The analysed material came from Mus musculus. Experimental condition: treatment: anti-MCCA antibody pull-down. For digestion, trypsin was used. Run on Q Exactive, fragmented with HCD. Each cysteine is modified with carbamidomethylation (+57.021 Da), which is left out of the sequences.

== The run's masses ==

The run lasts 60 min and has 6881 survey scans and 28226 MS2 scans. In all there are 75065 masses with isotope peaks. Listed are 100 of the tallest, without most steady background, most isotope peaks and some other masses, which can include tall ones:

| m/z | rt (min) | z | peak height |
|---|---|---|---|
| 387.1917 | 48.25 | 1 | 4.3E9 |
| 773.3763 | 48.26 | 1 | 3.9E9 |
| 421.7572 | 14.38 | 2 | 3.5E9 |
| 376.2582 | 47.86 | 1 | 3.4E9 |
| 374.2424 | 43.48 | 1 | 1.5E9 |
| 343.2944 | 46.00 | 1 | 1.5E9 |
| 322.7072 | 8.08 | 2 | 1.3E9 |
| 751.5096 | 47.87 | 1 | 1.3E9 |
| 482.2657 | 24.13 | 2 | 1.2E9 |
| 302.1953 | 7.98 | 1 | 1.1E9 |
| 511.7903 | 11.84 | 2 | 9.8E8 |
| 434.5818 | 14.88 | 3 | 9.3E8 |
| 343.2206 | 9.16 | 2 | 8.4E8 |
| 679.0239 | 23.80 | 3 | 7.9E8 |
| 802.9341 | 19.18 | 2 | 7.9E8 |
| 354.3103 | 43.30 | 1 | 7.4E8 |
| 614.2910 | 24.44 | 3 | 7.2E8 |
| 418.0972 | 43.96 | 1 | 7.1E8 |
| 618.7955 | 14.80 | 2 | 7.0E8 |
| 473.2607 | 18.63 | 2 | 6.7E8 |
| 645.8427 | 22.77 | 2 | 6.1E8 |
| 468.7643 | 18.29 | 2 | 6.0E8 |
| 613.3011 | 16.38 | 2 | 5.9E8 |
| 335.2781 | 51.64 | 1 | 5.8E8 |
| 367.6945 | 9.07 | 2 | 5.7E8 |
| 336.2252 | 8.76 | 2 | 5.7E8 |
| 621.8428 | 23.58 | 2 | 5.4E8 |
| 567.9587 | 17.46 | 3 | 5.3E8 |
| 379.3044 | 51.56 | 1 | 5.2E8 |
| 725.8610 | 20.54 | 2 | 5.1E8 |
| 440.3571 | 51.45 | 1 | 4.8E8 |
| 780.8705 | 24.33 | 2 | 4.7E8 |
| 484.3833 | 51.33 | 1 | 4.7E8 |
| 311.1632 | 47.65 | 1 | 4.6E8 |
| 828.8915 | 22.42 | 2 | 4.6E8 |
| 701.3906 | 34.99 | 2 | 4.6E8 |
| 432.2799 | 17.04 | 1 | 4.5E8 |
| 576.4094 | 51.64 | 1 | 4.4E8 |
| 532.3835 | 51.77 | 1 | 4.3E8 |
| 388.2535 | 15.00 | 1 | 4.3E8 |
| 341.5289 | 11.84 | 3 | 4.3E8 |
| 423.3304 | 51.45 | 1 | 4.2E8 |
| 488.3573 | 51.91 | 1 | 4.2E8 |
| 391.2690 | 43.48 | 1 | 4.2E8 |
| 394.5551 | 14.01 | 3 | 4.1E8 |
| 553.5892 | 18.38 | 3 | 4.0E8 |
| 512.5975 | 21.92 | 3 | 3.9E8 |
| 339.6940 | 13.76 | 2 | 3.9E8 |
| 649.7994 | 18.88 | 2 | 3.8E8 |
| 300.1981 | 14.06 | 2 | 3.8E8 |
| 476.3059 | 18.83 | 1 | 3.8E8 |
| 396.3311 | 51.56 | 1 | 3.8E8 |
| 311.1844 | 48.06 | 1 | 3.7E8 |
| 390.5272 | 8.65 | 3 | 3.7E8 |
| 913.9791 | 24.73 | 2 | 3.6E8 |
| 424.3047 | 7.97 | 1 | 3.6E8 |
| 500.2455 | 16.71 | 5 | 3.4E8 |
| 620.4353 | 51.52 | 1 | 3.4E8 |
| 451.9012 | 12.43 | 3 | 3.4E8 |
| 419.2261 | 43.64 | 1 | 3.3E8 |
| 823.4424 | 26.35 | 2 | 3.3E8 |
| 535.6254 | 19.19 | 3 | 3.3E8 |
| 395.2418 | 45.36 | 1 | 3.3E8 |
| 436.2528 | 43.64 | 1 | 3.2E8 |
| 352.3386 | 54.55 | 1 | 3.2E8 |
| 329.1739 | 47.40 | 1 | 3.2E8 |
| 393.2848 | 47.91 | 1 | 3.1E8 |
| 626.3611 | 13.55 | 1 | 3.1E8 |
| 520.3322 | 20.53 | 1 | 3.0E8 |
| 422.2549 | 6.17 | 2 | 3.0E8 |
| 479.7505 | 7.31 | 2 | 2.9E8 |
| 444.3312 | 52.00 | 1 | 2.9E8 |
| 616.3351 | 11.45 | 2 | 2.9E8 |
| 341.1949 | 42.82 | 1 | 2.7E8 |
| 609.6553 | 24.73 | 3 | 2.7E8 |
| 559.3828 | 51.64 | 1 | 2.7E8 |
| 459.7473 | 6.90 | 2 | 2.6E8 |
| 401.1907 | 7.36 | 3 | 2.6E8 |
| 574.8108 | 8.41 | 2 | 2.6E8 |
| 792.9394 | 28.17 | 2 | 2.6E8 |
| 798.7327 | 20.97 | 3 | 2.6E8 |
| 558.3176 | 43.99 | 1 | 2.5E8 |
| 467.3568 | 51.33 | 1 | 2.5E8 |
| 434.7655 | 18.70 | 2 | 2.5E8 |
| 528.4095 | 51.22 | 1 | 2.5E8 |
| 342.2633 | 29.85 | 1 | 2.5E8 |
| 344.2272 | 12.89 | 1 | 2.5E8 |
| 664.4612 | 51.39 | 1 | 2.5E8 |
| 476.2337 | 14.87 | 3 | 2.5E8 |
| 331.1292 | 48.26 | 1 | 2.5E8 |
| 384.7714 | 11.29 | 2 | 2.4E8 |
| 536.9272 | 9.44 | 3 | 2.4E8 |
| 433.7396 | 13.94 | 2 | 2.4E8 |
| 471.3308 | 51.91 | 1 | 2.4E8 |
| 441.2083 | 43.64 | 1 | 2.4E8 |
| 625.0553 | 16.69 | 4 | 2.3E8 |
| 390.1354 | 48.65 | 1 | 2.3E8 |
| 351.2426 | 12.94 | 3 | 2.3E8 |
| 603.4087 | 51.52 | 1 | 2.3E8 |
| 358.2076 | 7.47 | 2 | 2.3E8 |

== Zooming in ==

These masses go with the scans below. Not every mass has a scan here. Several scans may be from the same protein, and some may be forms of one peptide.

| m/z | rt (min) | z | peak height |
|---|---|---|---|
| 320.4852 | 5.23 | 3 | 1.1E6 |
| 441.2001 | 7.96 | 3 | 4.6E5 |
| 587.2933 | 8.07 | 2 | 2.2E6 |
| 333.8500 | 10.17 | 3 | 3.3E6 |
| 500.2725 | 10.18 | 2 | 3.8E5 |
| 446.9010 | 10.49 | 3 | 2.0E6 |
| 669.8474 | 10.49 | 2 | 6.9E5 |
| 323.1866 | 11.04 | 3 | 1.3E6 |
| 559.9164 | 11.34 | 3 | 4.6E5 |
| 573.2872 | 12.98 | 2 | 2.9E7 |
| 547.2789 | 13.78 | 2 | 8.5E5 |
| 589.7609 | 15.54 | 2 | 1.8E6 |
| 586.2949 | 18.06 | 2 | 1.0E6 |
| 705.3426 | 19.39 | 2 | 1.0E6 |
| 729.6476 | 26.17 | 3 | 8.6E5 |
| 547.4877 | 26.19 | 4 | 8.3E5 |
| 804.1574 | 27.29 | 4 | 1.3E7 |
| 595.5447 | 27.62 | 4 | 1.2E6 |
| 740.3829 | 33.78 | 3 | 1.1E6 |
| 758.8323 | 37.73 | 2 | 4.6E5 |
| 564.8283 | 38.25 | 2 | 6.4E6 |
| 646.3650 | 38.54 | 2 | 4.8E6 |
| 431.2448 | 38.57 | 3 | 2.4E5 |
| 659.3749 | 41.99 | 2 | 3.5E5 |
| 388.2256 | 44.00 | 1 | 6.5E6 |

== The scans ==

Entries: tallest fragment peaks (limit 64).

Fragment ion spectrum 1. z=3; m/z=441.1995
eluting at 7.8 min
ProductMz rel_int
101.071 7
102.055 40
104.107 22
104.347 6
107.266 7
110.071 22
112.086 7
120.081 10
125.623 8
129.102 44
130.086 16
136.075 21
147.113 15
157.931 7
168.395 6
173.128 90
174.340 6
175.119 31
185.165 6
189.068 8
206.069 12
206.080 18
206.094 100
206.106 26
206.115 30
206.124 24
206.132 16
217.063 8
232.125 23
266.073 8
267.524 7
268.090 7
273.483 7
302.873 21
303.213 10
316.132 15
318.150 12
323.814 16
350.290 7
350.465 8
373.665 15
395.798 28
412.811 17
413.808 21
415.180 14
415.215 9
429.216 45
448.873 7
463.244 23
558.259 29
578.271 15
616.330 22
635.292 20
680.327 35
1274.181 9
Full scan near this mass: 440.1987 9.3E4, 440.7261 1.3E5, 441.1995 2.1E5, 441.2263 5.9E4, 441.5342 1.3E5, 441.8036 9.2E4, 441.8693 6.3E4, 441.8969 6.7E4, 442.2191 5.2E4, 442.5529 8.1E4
Top hit: M[+15.9949]SVIEE[-18.0106]GDCKR - 0.65; alternatively M[+15.9949]S[-18.0106]VIEEGDCKR - 0.15; alternatively M[+15.9949]SVIE[-18.0106]EGDCKR - 0.05
Too few site-determining ions to place the modification firmly.
From: Glycogen phosphorylase, brain form (Pygb, Q8CI94)
Peak annotations under the best match: b4-H2O 429.216, immonium E 102.055, b7-CH4SO 680.327, y1 175.119, b5-H2O 558.259, y3²⁺ 232.125, y3 463.244, y5 635.292, b3-H2O 316.132, y4 578.271, y6²⁺ 373.665, y5²⁺ 318.150, y2 303.213, b2-H2O 217.063, immonium R-NH3 112.086

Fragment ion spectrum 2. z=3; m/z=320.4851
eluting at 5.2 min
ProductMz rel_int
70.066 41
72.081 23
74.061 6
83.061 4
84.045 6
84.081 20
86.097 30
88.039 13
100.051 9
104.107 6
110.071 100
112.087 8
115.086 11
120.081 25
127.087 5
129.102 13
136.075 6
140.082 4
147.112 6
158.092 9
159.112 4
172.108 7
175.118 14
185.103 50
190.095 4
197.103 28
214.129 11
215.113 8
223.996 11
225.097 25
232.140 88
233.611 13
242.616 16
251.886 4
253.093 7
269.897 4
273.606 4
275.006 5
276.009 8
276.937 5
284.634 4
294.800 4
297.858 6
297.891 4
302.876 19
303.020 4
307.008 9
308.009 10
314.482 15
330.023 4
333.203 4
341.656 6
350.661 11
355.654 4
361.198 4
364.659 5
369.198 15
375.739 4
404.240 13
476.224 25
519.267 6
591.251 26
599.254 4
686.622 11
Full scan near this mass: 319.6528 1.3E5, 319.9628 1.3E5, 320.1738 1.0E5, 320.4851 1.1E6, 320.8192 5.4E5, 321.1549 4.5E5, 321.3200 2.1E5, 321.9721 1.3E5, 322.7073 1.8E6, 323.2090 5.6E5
Top hit: GRFDDHGR - 0.99
From: ATP-dependent RNA helicase DDX3Y (Ddx3y, Q62095)
Peak annotations: immonium H 110.071, y2 232.140, y3²⁺ 185.103, b2-NH3 197.103, b5 591.251, int. DH-CO 225.097, b4 476.224, immonium F 120.081, y4²⁺ 242.616, y3 369.198, p-H2O³⁺ 314.482, y1 175.118, immonium D 88.039, y4-H2O²⁺ 233.611, b2 214.129, y1-NH3 158.092, immonium R-NH3 112.087, y2-NH3 215.113, int. DH 253.093, b6²⁺ 364.659, b3 361.198, a3 333.203, y5 599.254, b6-H2O²⁺ 355.654

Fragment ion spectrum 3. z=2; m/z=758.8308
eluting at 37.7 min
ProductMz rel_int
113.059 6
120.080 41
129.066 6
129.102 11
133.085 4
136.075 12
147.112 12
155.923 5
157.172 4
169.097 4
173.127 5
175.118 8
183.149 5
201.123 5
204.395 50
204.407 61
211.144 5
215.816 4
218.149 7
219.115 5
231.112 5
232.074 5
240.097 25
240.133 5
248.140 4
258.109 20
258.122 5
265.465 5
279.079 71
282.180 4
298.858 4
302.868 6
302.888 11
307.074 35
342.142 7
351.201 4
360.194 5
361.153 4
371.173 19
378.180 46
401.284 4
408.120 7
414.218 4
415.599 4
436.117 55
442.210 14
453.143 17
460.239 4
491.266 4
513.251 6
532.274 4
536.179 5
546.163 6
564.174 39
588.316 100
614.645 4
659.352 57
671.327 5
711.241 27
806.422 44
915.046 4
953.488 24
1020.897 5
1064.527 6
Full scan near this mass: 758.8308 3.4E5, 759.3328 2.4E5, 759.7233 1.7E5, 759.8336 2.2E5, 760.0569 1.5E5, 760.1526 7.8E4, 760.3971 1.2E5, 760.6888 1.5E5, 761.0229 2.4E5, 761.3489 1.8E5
Top hit: CYEQ[-17.0265]FFAPICAK - 0.70
From: LIM domain-binding protein 3 (Ldb3, Q9JKS4), if the peptide is right
Peak annotations: y5 588.316, y6 659.352, y3 378.180, y7 806.422, immonium F 120.080, b4 564.174, b5 711.241, y8 953.488, int. PIC 371.173, b3 453.143, int. APIC 442.210, immonium Y 136.075, y1 147.112, y1-H2O 129.102, y2 218.149, y9 1064.527, b4-H2O 546.163, int. PI-CO 183.149, y2-NH3 201.123, int. CA 232.074, int. PI 211.144, a4 536.179, y4 491.266, int. API 282.180, y3-NH3 361.153, int. AP 169.097

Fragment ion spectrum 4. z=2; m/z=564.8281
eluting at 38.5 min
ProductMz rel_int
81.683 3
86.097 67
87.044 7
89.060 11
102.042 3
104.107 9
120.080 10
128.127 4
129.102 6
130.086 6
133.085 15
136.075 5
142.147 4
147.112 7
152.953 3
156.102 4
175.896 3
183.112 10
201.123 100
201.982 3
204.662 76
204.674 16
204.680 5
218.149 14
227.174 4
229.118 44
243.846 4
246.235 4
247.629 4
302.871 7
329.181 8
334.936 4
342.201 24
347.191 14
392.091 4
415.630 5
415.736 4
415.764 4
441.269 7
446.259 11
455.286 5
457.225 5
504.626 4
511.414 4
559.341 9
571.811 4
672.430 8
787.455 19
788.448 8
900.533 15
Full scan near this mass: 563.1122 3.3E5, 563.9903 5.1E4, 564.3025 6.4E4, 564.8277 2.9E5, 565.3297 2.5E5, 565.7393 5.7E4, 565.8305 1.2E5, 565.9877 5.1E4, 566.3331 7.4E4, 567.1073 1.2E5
Top hit: DLLDLLVEAK - 0.99
From: ATP-dependent RNA helicase DDX3Y (Ddx3y, Q62095) (or a close relative)
Peak annotations: a2 201.123, immonium L/I 86.097, b2 229.118, b3 342.201, y7 787.455, y8 900.533, y3 347.191, y2 218.149, y4 446.259, y5 559.341, y6 672.430, y3-H2O 329.181, y1 147.112, int. DLLV 441.269, y1-H2O 129.102, y1-NH3 130.086, int. LLDL 455.286, b4 457.225, int. LL 227.174

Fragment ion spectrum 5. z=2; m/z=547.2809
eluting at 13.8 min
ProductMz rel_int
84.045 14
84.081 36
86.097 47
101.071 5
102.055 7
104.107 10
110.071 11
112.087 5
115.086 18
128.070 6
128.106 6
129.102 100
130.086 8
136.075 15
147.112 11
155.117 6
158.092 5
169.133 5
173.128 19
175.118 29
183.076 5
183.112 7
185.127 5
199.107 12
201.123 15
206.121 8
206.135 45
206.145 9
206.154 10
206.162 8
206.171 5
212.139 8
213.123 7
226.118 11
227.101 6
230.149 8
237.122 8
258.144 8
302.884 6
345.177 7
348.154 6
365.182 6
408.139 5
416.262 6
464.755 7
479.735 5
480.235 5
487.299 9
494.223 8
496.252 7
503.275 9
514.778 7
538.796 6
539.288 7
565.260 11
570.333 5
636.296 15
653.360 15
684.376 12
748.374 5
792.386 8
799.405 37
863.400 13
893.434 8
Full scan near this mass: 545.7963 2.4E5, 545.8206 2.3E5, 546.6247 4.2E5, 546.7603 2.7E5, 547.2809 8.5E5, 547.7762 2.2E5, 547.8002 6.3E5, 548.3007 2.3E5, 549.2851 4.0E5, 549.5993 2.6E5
Top hit: VTTGVAAEW[+31.9898]K - 0.90
From: NADH-ubiquinone oxidoreductase 75 kDa subunit, mitochondrial (Ndufs1, Q91VD9)
Peak annotations: y1-H2O 129.102, immonium K-NH3 84.081, a2 173.128, y5 636.296, b2 201.123, immonium E-H2O 84.045, y4 565.260, y1 147.112, y1-NH3 130.086, y7 792.386, y3 494.223, y8 893.434, b2-H2O 183.112, immonium E 102.055, y2-NH3 348.154, y2 365.182

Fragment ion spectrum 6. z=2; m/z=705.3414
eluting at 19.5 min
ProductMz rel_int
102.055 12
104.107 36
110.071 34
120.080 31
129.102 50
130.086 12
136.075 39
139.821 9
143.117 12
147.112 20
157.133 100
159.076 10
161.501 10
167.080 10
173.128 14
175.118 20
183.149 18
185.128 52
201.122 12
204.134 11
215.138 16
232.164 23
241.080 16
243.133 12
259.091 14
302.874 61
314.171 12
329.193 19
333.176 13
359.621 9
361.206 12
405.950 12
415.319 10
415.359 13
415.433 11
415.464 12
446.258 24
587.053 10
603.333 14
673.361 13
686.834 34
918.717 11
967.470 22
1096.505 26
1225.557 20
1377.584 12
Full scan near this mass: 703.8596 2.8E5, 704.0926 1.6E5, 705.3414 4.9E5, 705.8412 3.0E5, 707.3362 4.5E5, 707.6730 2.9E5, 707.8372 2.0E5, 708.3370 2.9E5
Top hit: LAEM[+15.9949]DRDLM[+15.9949]VGK - 0.50
From: Protein LZIC (Lzic, Q8K3C3), if the peptide is right
Peak annotations: a2 157.133, b2 185.128, y1-H2O 129.102, y9 1096.505, y10 1225.557, y1 147.112, y1-NH3 130.086, immonium E 102.055, b3 314.171, y2 204.134

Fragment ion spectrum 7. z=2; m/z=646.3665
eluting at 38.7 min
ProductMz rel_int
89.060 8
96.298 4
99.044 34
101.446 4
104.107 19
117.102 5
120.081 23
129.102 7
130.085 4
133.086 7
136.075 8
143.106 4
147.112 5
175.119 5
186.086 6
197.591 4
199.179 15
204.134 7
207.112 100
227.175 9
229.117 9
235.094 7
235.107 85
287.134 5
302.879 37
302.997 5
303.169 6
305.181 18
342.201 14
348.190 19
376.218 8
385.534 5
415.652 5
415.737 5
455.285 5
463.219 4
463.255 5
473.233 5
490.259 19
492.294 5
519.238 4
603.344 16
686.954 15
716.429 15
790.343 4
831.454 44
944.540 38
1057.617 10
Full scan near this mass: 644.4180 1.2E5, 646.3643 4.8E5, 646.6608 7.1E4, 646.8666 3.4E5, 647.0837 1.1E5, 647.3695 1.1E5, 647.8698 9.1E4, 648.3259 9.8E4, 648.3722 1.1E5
Top hit: SFLLDLLNATGK - 0.99
From: ATP-dependent RNA helicase DDX3Y (Ddx3y, Q62095) (or a close relative)
Peak annotations: a2 207.112, b2 235.107, y8 831.454, y9 944.540, immonium F 120.081, y5 490.259, b3 348.190, y3 305.181, y6 603.344, int. LL-CO 199.179, y7 716.429, int. LLD 342.201, y10 1057.617, int. LL 227.175, int. LD 229.117, y4 376.218, y1-H2O 129.102, y2 204.134, int. NA 186.086, int. NAT 287.134, y1 147.112, int. LLDL 455.285, y5-NH3 473.233, y1-NH3 130.085

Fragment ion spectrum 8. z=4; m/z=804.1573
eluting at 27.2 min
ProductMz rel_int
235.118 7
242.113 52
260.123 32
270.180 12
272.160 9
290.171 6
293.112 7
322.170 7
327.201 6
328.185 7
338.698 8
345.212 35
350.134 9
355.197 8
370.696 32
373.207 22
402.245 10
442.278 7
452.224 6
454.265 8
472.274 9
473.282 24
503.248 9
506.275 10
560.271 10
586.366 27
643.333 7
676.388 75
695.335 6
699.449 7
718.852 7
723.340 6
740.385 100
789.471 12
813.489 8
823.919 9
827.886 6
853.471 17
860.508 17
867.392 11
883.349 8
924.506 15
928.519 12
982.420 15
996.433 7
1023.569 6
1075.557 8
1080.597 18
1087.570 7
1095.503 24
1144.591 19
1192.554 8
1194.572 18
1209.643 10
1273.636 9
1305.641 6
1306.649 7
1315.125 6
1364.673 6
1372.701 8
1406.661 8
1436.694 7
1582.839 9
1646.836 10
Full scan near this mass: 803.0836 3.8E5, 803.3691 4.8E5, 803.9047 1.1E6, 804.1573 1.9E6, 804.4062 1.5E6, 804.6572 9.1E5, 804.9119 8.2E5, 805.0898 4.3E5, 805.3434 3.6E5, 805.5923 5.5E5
Top hit: TTGIVLDSGDGVTHNVPIYEGYALPHAIM[+15.9949]R as its M+1 isotope - 0.85; alternatively TTGIVLDSGDGVTHN[+0.9840]VPIYEGYALPHAIM[+15.9949]R - 0.05
The extra dalton could be deamidation or an isotope peak.
From: Actin, alpha cardiac muscle 1 (Actc1, P68033) (or a close relative)
Peak annotations under the best match: y6 740.385, y6-CH4SO 676.388, b3-H2O 242.113, a4 345.212, b3 260.123, y6²⁺ 370.696, b4 373.207, y10 1144.591, y10-CH4SO 1080.597, y8-CH4SO 860.508, y7 853.471, y8 924.506, y7-CH4SO 789.471, int. GIV 270.180, y11-CH4SO 1209.643, y14 1646.836, y4 506.275, int. PIYEG 560.271, int. TGI 272.160, y11 1273.636, y14²⁺ 823.919, int. YEG 350.134, int. PIYE 503.248, y14-CH4SO 1582.839, b5 472.274, y6-CH4SO²⁺ 338.698, b4-H2O 355.197, b5-H2O 454.265, y12-CH4SO 1372.701, y5 643.333, y12 1436.694, int. YE 293.112, y9 1087.570, y5²⁺ 322.170, y12²⁺ 718.852, int. VLD 328.185, int. PH 235.118, y4-CH4SO 442.278, int. VTHN 452.224, y9-CH4SO 1023.569, y5-CH4SO²⁺ 290.171

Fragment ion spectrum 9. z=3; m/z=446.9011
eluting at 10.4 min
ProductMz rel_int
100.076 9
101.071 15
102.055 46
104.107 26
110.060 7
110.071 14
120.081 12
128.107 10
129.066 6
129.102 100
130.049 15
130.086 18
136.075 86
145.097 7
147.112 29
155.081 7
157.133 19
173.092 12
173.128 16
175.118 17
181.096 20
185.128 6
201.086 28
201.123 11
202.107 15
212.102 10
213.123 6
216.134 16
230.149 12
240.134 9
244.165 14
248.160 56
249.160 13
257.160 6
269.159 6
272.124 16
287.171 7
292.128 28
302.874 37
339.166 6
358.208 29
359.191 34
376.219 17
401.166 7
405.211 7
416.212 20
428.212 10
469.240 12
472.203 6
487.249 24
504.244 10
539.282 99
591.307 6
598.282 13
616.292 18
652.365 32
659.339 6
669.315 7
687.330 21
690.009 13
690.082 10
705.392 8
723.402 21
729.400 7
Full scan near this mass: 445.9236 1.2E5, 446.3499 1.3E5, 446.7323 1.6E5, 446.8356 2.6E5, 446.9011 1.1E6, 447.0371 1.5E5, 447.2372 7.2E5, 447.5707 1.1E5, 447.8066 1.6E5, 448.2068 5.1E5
Top hit: SKAEAEALYQTK - 0.99
Peak annotations: y1-H2O 129.102, y4 539.282, immonium Y 136.075, y2 248.160, immonium E 102.055, y3-NH3 359.191, y5 652.365, y1 147.112, y3-H2O 358.208, int. YQ 292.128, int. AE 201.086, b5 487.249, y6 723.402, b7 687.330, b4 416.212, int. AL-CO 157.133, b6 616.292, y1-NH3 130.086, y3 376.219, int. AEA 272.124, b2 216.134, immonium Q 101.071, b6-H2O 598.282, b5-H2O 469.240, y2-H2O 230.149, int. AE-CO 173.092, y6-H2O 705.392, b7-H2O 669.315, b3 287.171, int. LYQ 405.211, int. AEAE 401.166, int. AL 185.128, a7 659.339, b3-H2O 269.159

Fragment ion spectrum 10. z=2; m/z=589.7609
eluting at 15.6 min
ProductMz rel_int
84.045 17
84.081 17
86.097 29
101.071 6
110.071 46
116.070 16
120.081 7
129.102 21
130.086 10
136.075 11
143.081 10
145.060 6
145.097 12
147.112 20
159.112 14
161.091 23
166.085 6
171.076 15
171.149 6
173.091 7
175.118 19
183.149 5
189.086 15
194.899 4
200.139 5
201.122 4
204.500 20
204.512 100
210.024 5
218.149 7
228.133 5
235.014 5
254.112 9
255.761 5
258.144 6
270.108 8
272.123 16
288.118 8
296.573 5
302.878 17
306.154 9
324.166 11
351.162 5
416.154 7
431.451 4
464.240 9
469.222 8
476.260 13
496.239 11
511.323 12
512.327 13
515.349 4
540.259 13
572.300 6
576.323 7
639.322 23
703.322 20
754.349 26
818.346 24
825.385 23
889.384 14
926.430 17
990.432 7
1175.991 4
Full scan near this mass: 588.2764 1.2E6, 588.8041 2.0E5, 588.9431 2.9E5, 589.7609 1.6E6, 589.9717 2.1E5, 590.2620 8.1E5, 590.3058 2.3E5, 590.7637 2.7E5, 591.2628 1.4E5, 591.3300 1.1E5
Top hit: TSTADYAM[+15.9949]FR - 0.99
From: Fibrinogen gamma chain (Fgg, Q8VCM7)
Peak annotations: y6-CH4SO 754.349, y6 818.346, y5-CH4SO 639.322, a2 161.091, y7-CH4SO 825.385, y5 703.322, y1 175.118, y8-CH4SO 926.430, b3-H2O 272.123, b2-H2O 171.076, b2 189.086, y7 889.384, y4 540.259, y4-CH4SO 476.260, immonium Y 136.075, int. TAD-H2O 270.108, y3 469.222, int. TAD 288.118, y8 990.432, immonium F 120.081

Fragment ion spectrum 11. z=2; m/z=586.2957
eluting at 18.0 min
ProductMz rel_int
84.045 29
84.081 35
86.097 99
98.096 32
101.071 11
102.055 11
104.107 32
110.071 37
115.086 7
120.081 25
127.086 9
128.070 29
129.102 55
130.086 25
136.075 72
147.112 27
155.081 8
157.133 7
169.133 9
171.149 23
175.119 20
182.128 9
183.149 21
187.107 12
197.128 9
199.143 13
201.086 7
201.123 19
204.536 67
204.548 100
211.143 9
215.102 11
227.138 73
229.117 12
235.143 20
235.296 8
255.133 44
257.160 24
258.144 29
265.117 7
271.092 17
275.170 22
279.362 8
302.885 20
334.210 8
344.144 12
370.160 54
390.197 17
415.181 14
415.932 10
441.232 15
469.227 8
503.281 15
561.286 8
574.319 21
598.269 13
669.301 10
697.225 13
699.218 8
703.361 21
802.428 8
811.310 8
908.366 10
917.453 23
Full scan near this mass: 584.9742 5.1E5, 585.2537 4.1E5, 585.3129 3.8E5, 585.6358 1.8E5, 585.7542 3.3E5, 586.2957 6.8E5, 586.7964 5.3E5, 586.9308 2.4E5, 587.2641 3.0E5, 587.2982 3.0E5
Top hit: [+26.0157]-VEDVEALDQK - 0.90
From: Glycogen phosphorylase, brain form (Pygb, Q8CI94)
Peak annotations: immonium L/I 86.097, a2 227.138, y1-H2O 129.102, b3 370.160, b2 255.133, immonium K-NH3 84.081, a1 98.096, immonium E-H2O 84.045, y2-NH3 258.144, y1 147.112, y1-NH3 130.086, y2-H2O 257.160, y8 917.453, y2 275.170, y5 574.319, y6 703.361, y3 390.197, a4 441.232, y4 503.281, int. DVEA 415.181, b5 598.269, int. EDV 344.144, immonium E 102.055, immonium Q 101.071, b6 669.301, y7 802.428, b4 469.227

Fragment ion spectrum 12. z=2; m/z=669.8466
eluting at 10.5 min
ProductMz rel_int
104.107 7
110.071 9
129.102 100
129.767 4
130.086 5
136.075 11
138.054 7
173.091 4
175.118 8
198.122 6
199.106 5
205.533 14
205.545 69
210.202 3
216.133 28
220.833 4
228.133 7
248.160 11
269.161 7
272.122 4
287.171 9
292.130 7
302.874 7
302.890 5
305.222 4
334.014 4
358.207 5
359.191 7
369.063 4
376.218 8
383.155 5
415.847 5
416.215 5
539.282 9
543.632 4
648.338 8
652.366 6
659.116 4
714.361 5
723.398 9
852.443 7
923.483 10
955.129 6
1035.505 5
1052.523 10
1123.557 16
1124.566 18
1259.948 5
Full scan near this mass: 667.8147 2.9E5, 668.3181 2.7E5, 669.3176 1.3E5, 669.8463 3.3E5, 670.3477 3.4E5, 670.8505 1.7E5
Same neutral mass as scan 9, in a different charge state and at about the same time. The peaks in common include scan 9's b2, b3, b4, y2, y3, y4, y5 and y6.
Top hit: SKAEAEALYQTK - 0.99
Peak annotations: y1-H2O 129.102, b2 216.133, y10 13C 1124.566, y10 1123.557, y2 248.160, immonium Y 136.075, y9 1052.523, y8 923.483, y4 539.282, b3 287.171, y6 723.398, y3 376.218, y3-NH3 359.191, b3-H2O 269.161, y7 852.443, b2-H2O 198.122, y5 652.366, b2-NH3 199.106, b4 416.215, y1-NH3 130.086, y9-NH3 1035.505, y3-H2O 358.207, int. AEA 272.122

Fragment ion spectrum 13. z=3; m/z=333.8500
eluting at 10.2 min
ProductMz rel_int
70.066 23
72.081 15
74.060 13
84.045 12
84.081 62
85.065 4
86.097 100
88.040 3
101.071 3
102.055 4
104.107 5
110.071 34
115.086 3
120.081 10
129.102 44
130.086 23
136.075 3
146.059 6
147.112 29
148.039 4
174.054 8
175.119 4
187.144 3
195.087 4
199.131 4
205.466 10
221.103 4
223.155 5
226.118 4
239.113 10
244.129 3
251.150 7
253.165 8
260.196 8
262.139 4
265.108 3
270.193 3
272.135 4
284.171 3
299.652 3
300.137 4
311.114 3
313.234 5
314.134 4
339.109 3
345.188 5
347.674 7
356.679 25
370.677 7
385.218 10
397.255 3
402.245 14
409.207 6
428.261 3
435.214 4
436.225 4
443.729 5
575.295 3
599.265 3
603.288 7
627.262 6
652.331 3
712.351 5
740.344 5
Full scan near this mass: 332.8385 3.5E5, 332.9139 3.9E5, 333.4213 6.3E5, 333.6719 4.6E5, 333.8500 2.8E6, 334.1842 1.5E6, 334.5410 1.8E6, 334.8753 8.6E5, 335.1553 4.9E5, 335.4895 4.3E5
Top hit: IRDW[+31.9898]HLK - 0.90
From: Keratin, type I cytoskeletal 13 (Krt13, P08730) (or a close relative), a common contaminant
Peak annotations: immonium L/I 86.097, immonium K-NH3 84.081, y1-H2O 129.102, immonium H 110.071, y1 147.112, y1-NH3 130.086, y1²⁺ 74.060, b3 385.218, b2-NH3 253.165, y2 260.196, b5²⁺ 370.677, int. HL 251.150, b4 603.288, int. RDW[+31.9898]H 627.262, int. HL-CO 223.155, a5 712.351, b5 740.344, y6²⁺ 443.729, y3²⁺ 199.131, int. RD 272.135, y6-NH3²⁺ 435.214, y4-NH3²⁺ 299.652, a4 575.295, y3 397.255, immonium D 88.040, b2 270.193

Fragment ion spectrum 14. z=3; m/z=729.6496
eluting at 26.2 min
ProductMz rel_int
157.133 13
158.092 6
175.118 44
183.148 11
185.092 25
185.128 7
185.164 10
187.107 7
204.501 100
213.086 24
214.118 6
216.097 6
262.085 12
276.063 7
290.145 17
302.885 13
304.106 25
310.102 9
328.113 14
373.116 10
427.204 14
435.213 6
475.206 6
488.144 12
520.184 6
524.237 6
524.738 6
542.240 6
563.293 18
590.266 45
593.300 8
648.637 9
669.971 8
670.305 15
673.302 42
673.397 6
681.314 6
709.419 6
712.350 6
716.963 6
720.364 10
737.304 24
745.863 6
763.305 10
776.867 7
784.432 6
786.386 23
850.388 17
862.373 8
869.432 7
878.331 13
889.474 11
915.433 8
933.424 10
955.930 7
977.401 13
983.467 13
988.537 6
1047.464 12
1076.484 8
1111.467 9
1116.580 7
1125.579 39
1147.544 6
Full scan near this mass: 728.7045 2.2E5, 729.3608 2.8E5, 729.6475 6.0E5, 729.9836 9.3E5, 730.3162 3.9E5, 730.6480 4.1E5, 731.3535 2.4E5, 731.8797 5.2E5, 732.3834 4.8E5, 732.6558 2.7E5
Top hit: DPDCFKDVVNM[+15.9949]LM[+15.9949]YHDR - 0.99
From: Glycogen phosphorylase, brain form (Pygb, Q8CI94)
Peak annotations: y4 590.266, y1 175.118, y5-CH4SO 673.302, a2 185.092, b2 213.086, y5 737.304, y6-CH4SO 786.386, y6 850.388, y2 290.145, b3 328.113, y3 427.204, b8 977.401, b7 878.331, y8-CH4SO 1047.464, b4 488.144, b6 763.305, y7-CH4SO 933.424, int. PDC 373.116, b3-H2O 310.102, y8 1111.467, y12²⁺ 776.867, y1-NH3 158.092, int. PDCF 520.184

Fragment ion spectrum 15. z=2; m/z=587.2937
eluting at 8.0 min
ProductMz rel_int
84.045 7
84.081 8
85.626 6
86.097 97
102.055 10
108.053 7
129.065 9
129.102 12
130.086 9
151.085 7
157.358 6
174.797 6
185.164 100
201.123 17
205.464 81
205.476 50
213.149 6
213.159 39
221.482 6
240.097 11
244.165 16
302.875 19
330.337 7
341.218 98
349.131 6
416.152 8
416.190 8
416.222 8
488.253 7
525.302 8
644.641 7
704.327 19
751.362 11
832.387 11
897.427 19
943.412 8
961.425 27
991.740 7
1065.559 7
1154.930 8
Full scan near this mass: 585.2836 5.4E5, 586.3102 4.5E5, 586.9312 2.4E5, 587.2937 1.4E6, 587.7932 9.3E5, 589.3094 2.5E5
Top hit: IVEQDTM[+15.9949]PPK - 0.99
From: ATP-dependent RNA helicase DDX3Y (Ddx3y, Q62095) (or a close relative)
Peak annotations: a2 185.164, y3 341.218, immonium L/I 86.097, b2 213.159, y8 961.425, y6 704.327, y8-CH4SO 897.427, y2 244.165, y1-H2O 129.102, y7 832.387, immonium E 102.055, y1-NH3 130.086, immonium K-NH3 84.081, y5-CH4SO 525.302, y8-H2O 943.412, immonium E-H2O 84.045, y4 488.253

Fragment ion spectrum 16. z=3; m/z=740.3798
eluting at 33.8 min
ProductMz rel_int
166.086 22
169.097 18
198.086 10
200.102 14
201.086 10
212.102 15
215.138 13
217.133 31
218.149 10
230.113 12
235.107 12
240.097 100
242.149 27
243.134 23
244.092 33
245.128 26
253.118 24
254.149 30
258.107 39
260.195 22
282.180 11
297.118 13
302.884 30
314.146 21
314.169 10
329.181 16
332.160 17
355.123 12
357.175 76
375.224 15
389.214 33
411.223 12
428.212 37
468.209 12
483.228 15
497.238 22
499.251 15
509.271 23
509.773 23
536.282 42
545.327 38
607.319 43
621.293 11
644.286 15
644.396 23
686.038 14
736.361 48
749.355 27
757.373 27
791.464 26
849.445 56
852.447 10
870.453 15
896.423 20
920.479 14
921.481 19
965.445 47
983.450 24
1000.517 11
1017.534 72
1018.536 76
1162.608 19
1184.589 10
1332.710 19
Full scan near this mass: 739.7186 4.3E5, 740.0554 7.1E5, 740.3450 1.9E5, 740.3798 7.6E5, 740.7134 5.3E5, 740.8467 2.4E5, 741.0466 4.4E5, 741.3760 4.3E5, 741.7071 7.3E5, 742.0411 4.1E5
Top hit: [+42.0106]-SQVAAESTAGLDQQFVGLDLK - 0.99
From: ATP-dependent RNA helicase DDX3Y (Ddx3y, Q62095)
Peak annotations: b2-H2O 240.097, b3 357.175, b2 258.107, y5 545.327, b4 428.212, int. VAA 242.149, y7 791.464, y6 644.396, y2 260.195, y12 1332.710, y10 1162.608, a3 329.181, b5 499.251, y3 375.224, a2 230.113

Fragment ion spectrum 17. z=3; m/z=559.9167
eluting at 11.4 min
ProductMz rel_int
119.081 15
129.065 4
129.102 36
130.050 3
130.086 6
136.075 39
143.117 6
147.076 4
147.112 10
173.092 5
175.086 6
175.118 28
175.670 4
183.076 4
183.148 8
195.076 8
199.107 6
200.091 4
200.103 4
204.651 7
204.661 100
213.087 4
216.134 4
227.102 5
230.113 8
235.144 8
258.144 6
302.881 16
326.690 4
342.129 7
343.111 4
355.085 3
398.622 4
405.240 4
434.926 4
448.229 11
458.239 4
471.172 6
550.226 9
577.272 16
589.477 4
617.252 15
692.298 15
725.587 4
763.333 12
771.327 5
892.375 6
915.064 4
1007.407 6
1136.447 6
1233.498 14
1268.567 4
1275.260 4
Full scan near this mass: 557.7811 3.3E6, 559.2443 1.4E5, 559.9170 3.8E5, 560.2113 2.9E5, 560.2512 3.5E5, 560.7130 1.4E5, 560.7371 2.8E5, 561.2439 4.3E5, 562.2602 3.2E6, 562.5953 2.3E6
Top hit: TQSKPEDEADEW[+15.9949]AR - 0.75
From: LIM domain-binding protein 3 (Ldb3, Q9JKS4), if the peptide is right
Peak annotations: y1 175.118, y4 577.272, y10²⁺ 617.252, y5 692.298, y10 1233.498, y6 763.333, y3 448.229, b2 230.113, int. PED 342.129, y8 1007.407, int. PEDE 471.172, y7 892.375, y9 1136.447, b2-NH3 213.087

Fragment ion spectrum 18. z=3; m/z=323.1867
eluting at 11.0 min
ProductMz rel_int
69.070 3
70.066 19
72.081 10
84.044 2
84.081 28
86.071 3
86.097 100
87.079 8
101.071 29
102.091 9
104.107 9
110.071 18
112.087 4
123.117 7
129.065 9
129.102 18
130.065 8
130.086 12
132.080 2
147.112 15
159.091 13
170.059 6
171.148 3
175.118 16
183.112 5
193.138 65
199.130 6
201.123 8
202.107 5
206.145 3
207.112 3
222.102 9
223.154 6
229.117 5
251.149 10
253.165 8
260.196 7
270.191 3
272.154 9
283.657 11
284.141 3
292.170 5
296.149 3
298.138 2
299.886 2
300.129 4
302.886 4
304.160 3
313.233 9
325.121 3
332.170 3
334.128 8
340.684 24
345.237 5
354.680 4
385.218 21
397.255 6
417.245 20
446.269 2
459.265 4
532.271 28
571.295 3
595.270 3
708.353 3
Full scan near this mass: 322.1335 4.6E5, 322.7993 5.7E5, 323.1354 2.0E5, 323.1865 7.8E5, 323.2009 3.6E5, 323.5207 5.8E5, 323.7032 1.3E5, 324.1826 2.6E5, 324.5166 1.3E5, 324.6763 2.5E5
Relative to scan 13, the neutral mass is about 31.99 Da lighter. The peaks in common include that scan's b2, b3, y1, y2, y3 and y3²⁺. Moved by the same mass, divided by the ion's charge: scan 13's b4 to 571.295, b5 to 708.353, b5²⁺ to 354.680.
Top hit: IRDWHLK - 0.98
From: Keratin, type I cytoskeletal 13 (Krt13, P08730) (or a close relative), a common contaminant
Peak annotations: immonium L/I 86.097, immonium K-NH3 84.081, b3 385.218, y1-H2O 129.102, immonium H 110.071, y1 147.112, immonium W 159.091, y1-NH3 130.086, y4-NH3²⁺ 283.657, b2-NH3 253.165, y2 260.196, y3 397.255, y3²⁺ 199.130, y4²⁺ 292.170, immonium R-NH3 112.087, b5²⁺ 354.680, b5 708.353, int. RDWH 595.270, b2 270.191, b4 571.295

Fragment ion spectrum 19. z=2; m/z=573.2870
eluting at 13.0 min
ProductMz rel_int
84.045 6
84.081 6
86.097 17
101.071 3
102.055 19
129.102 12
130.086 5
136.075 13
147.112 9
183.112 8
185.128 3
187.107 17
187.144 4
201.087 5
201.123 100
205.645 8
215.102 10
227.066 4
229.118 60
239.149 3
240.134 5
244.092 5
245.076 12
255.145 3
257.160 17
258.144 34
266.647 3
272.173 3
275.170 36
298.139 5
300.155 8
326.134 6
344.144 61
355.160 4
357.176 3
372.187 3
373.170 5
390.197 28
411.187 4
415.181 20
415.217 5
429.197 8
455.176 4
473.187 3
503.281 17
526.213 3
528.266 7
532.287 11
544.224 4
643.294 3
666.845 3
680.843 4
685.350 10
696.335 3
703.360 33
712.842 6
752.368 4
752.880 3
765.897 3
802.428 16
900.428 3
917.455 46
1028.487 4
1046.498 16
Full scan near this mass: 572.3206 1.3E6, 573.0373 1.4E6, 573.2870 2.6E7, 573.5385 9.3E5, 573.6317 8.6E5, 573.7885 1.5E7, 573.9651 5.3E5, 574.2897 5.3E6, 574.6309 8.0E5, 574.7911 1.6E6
Relative to scan 11, the neutral mass is about 26.02 Da lighter. The peaks in common include that scan's y1, y2, y3, y4, y6, y7 and y8. Moved by the same mass: scan 11's b2 to 229.118, b3 to 344.144, b6 to 643.294.
Top hit: VEDVEALDQK - 0.99
From: Glycogen phosphorylase, brain form (Pygb, Q8CI94)
Peak annotations: a2 201.123, b3 344.144, b2 229.118, y8 917.455, y2 275.170, y2-NH3 258.144, y6 703.360, y3 390.197, int. DVEA 415.181, immonium E 102.055, y2-H2O 257.160, immonium L/I 86.097, y4 503.281, int. DV-CO 187.107, y7 802.428, y9 1046.498, int. ED 245.076, y1-H2O 129.102, int. DV 215.102, y6-H2O 685.350, y1 147.112, int. VEA 300.155, int. EALD 429.197, immonium E-H2O 84.045, immonium K-NH3 84.081, b3-H2O 326.134, y1-NH3 130.086, int. EA 201.087, y3-NH3 373.170, int. DQ 244.092, y9-H2O 1028.487, int. ED-H2O 227.066, int. EDVE 473.187, int. LDQ 357.176, y3-H2O 372.187, y8-NH3 900.428, immonium Q 101.071, int. AL 185.128, b6 643.294

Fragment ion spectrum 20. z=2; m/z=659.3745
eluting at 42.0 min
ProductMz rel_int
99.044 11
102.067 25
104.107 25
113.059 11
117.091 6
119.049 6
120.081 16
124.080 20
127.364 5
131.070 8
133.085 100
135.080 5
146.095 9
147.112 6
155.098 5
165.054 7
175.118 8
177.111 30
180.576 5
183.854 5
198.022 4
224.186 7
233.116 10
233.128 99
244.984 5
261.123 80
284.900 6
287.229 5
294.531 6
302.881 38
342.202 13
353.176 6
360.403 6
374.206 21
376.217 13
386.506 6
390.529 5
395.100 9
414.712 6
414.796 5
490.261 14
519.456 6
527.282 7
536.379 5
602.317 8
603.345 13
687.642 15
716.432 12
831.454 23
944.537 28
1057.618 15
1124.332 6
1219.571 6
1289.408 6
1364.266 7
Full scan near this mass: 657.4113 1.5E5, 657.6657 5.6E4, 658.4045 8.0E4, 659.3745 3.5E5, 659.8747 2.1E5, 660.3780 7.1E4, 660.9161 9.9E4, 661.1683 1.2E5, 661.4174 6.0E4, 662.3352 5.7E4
Against scan 7, this peptide measures about 26.02 Da heavier. The peaks in common include that scan's y1, y4, y5, y6, y7, y8, y9 and y10. Shifted by that mass: scan 7's b2 to 261.123, b3 to 374.206.
Top hit: [+26.0157]-SFLLDLLNATGK - 0.75
From: ATP-dependent RNA helicase DDX3Y (Ddx3y, Q62095) (or a close relative), if the peptide is right
Peak annotations: a2 233.128, b2 261.123, y9 944.537, y8 831.454, b3 374.206, immonium F 120.081, y10 1057.618, y5 490.261, y4 376.217, int. LLD 342.202, y6 603.345, y7 716.432, b5 602.317, y1 147.112

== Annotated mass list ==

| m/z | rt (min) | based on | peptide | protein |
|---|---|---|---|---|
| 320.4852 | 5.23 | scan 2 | GRFDDHGR | Ddx3y |
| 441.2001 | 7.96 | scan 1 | M[+15.9949]SVIEE[-18.0106]GDCKR (site uncertain) | Pygb |
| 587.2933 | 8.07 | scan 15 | IVEQDTM[+15.9949]PPK | Ddx3y (or a close relative) |
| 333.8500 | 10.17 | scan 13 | IRDW[+31.9898]HLK | Krt13 (or a close relative), a contaminant |
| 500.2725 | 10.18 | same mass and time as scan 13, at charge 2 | IRDW[+31.9898]HLK | Krt13 (or a close relative), a contaminant |
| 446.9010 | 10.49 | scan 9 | SKAEAEALYQTK | - |
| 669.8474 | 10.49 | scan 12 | SKAEAEALYQTK | - |
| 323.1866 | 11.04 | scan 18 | IRDWHLK | Krt13 (or a close relative), a contaminant |
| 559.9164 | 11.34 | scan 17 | TQSKPEDEADEW[+15.9949]AR (uncertain) | Ldb3, if the peptide is right |
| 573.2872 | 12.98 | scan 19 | VEDVEALDQK | Pygb |
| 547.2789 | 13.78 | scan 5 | VTTGVAAEW[+31.9898]K | Ndufs1 |
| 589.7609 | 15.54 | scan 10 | TSTADYAM[+15.9949]FR | Fgg |
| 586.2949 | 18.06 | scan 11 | [+26.0157]-VEDVEALDQK | Pygb |
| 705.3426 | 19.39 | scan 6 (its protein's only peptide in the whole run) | LAEM[+15.9949]DRDLM[+15.9949]VGK (only a guess) | Lzic, if the peptide is right (rests on one peptide) |
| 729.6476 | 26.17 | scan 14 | DPDCFKDVVNM[+15.9949]LM[+15.9949]YHDR | Pygb |
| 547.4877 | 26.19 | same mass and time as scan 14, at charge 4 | DPDCFKDVVNM[+15.9949]LM[+15.9949]YHDR | Pygb |
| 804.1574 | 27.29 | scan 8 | TTGIVLDSGDGVTHNVPIYEGYALPHAIM[+15.9949]R as its M+1 isotope | Actc1 (or a close relative) |
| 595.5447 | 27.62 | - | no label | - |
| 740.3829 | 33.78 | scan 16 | [+42.0106]-SQVAAESTAGLDQQFVGLDLK | Ddx3y |
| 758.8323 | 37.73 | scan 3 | CYEQ[-17.0265]FFAPICAK (uncertain) | Ldb3, if the peptide is right |
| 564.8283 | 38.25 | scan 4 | DLLDLLVEAK | Ddx3y (or a close relative) |
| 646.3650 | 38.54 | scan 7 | SFLLDLLNATGK | Ddx3y (or a close relative) |
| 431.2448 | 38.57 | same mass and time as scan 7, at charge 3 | SFLLDLLNATGK | Ddx3y (or a close relative) |
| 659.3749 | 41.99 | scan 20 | [+26.0157]-SFLLDLLNATGK (uncertain) | Ddx3y (or a close relative), if the peptide is right |
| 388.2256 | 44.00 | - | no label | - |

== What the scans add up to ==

- Scans 1, 11, 14 and 19: 3 peptides of Glycogen phosphorylase, brain form (Pygb, Q8CI94). These scans cover residues 429-439, 716-725 and 755-771 of its 843 residues.
- Scans 2, 4, 7, 15 and 16: 5 peptides of ATP-dependent RNA helicase DDX3Y (Ddx3y, Q62095). These scans cover residues 2-22, 94-101, 363-372, 428-439 and 554-563 of its 658 residues. 3 of the peptides could also come from a close relative. Scan 20 may belong here too.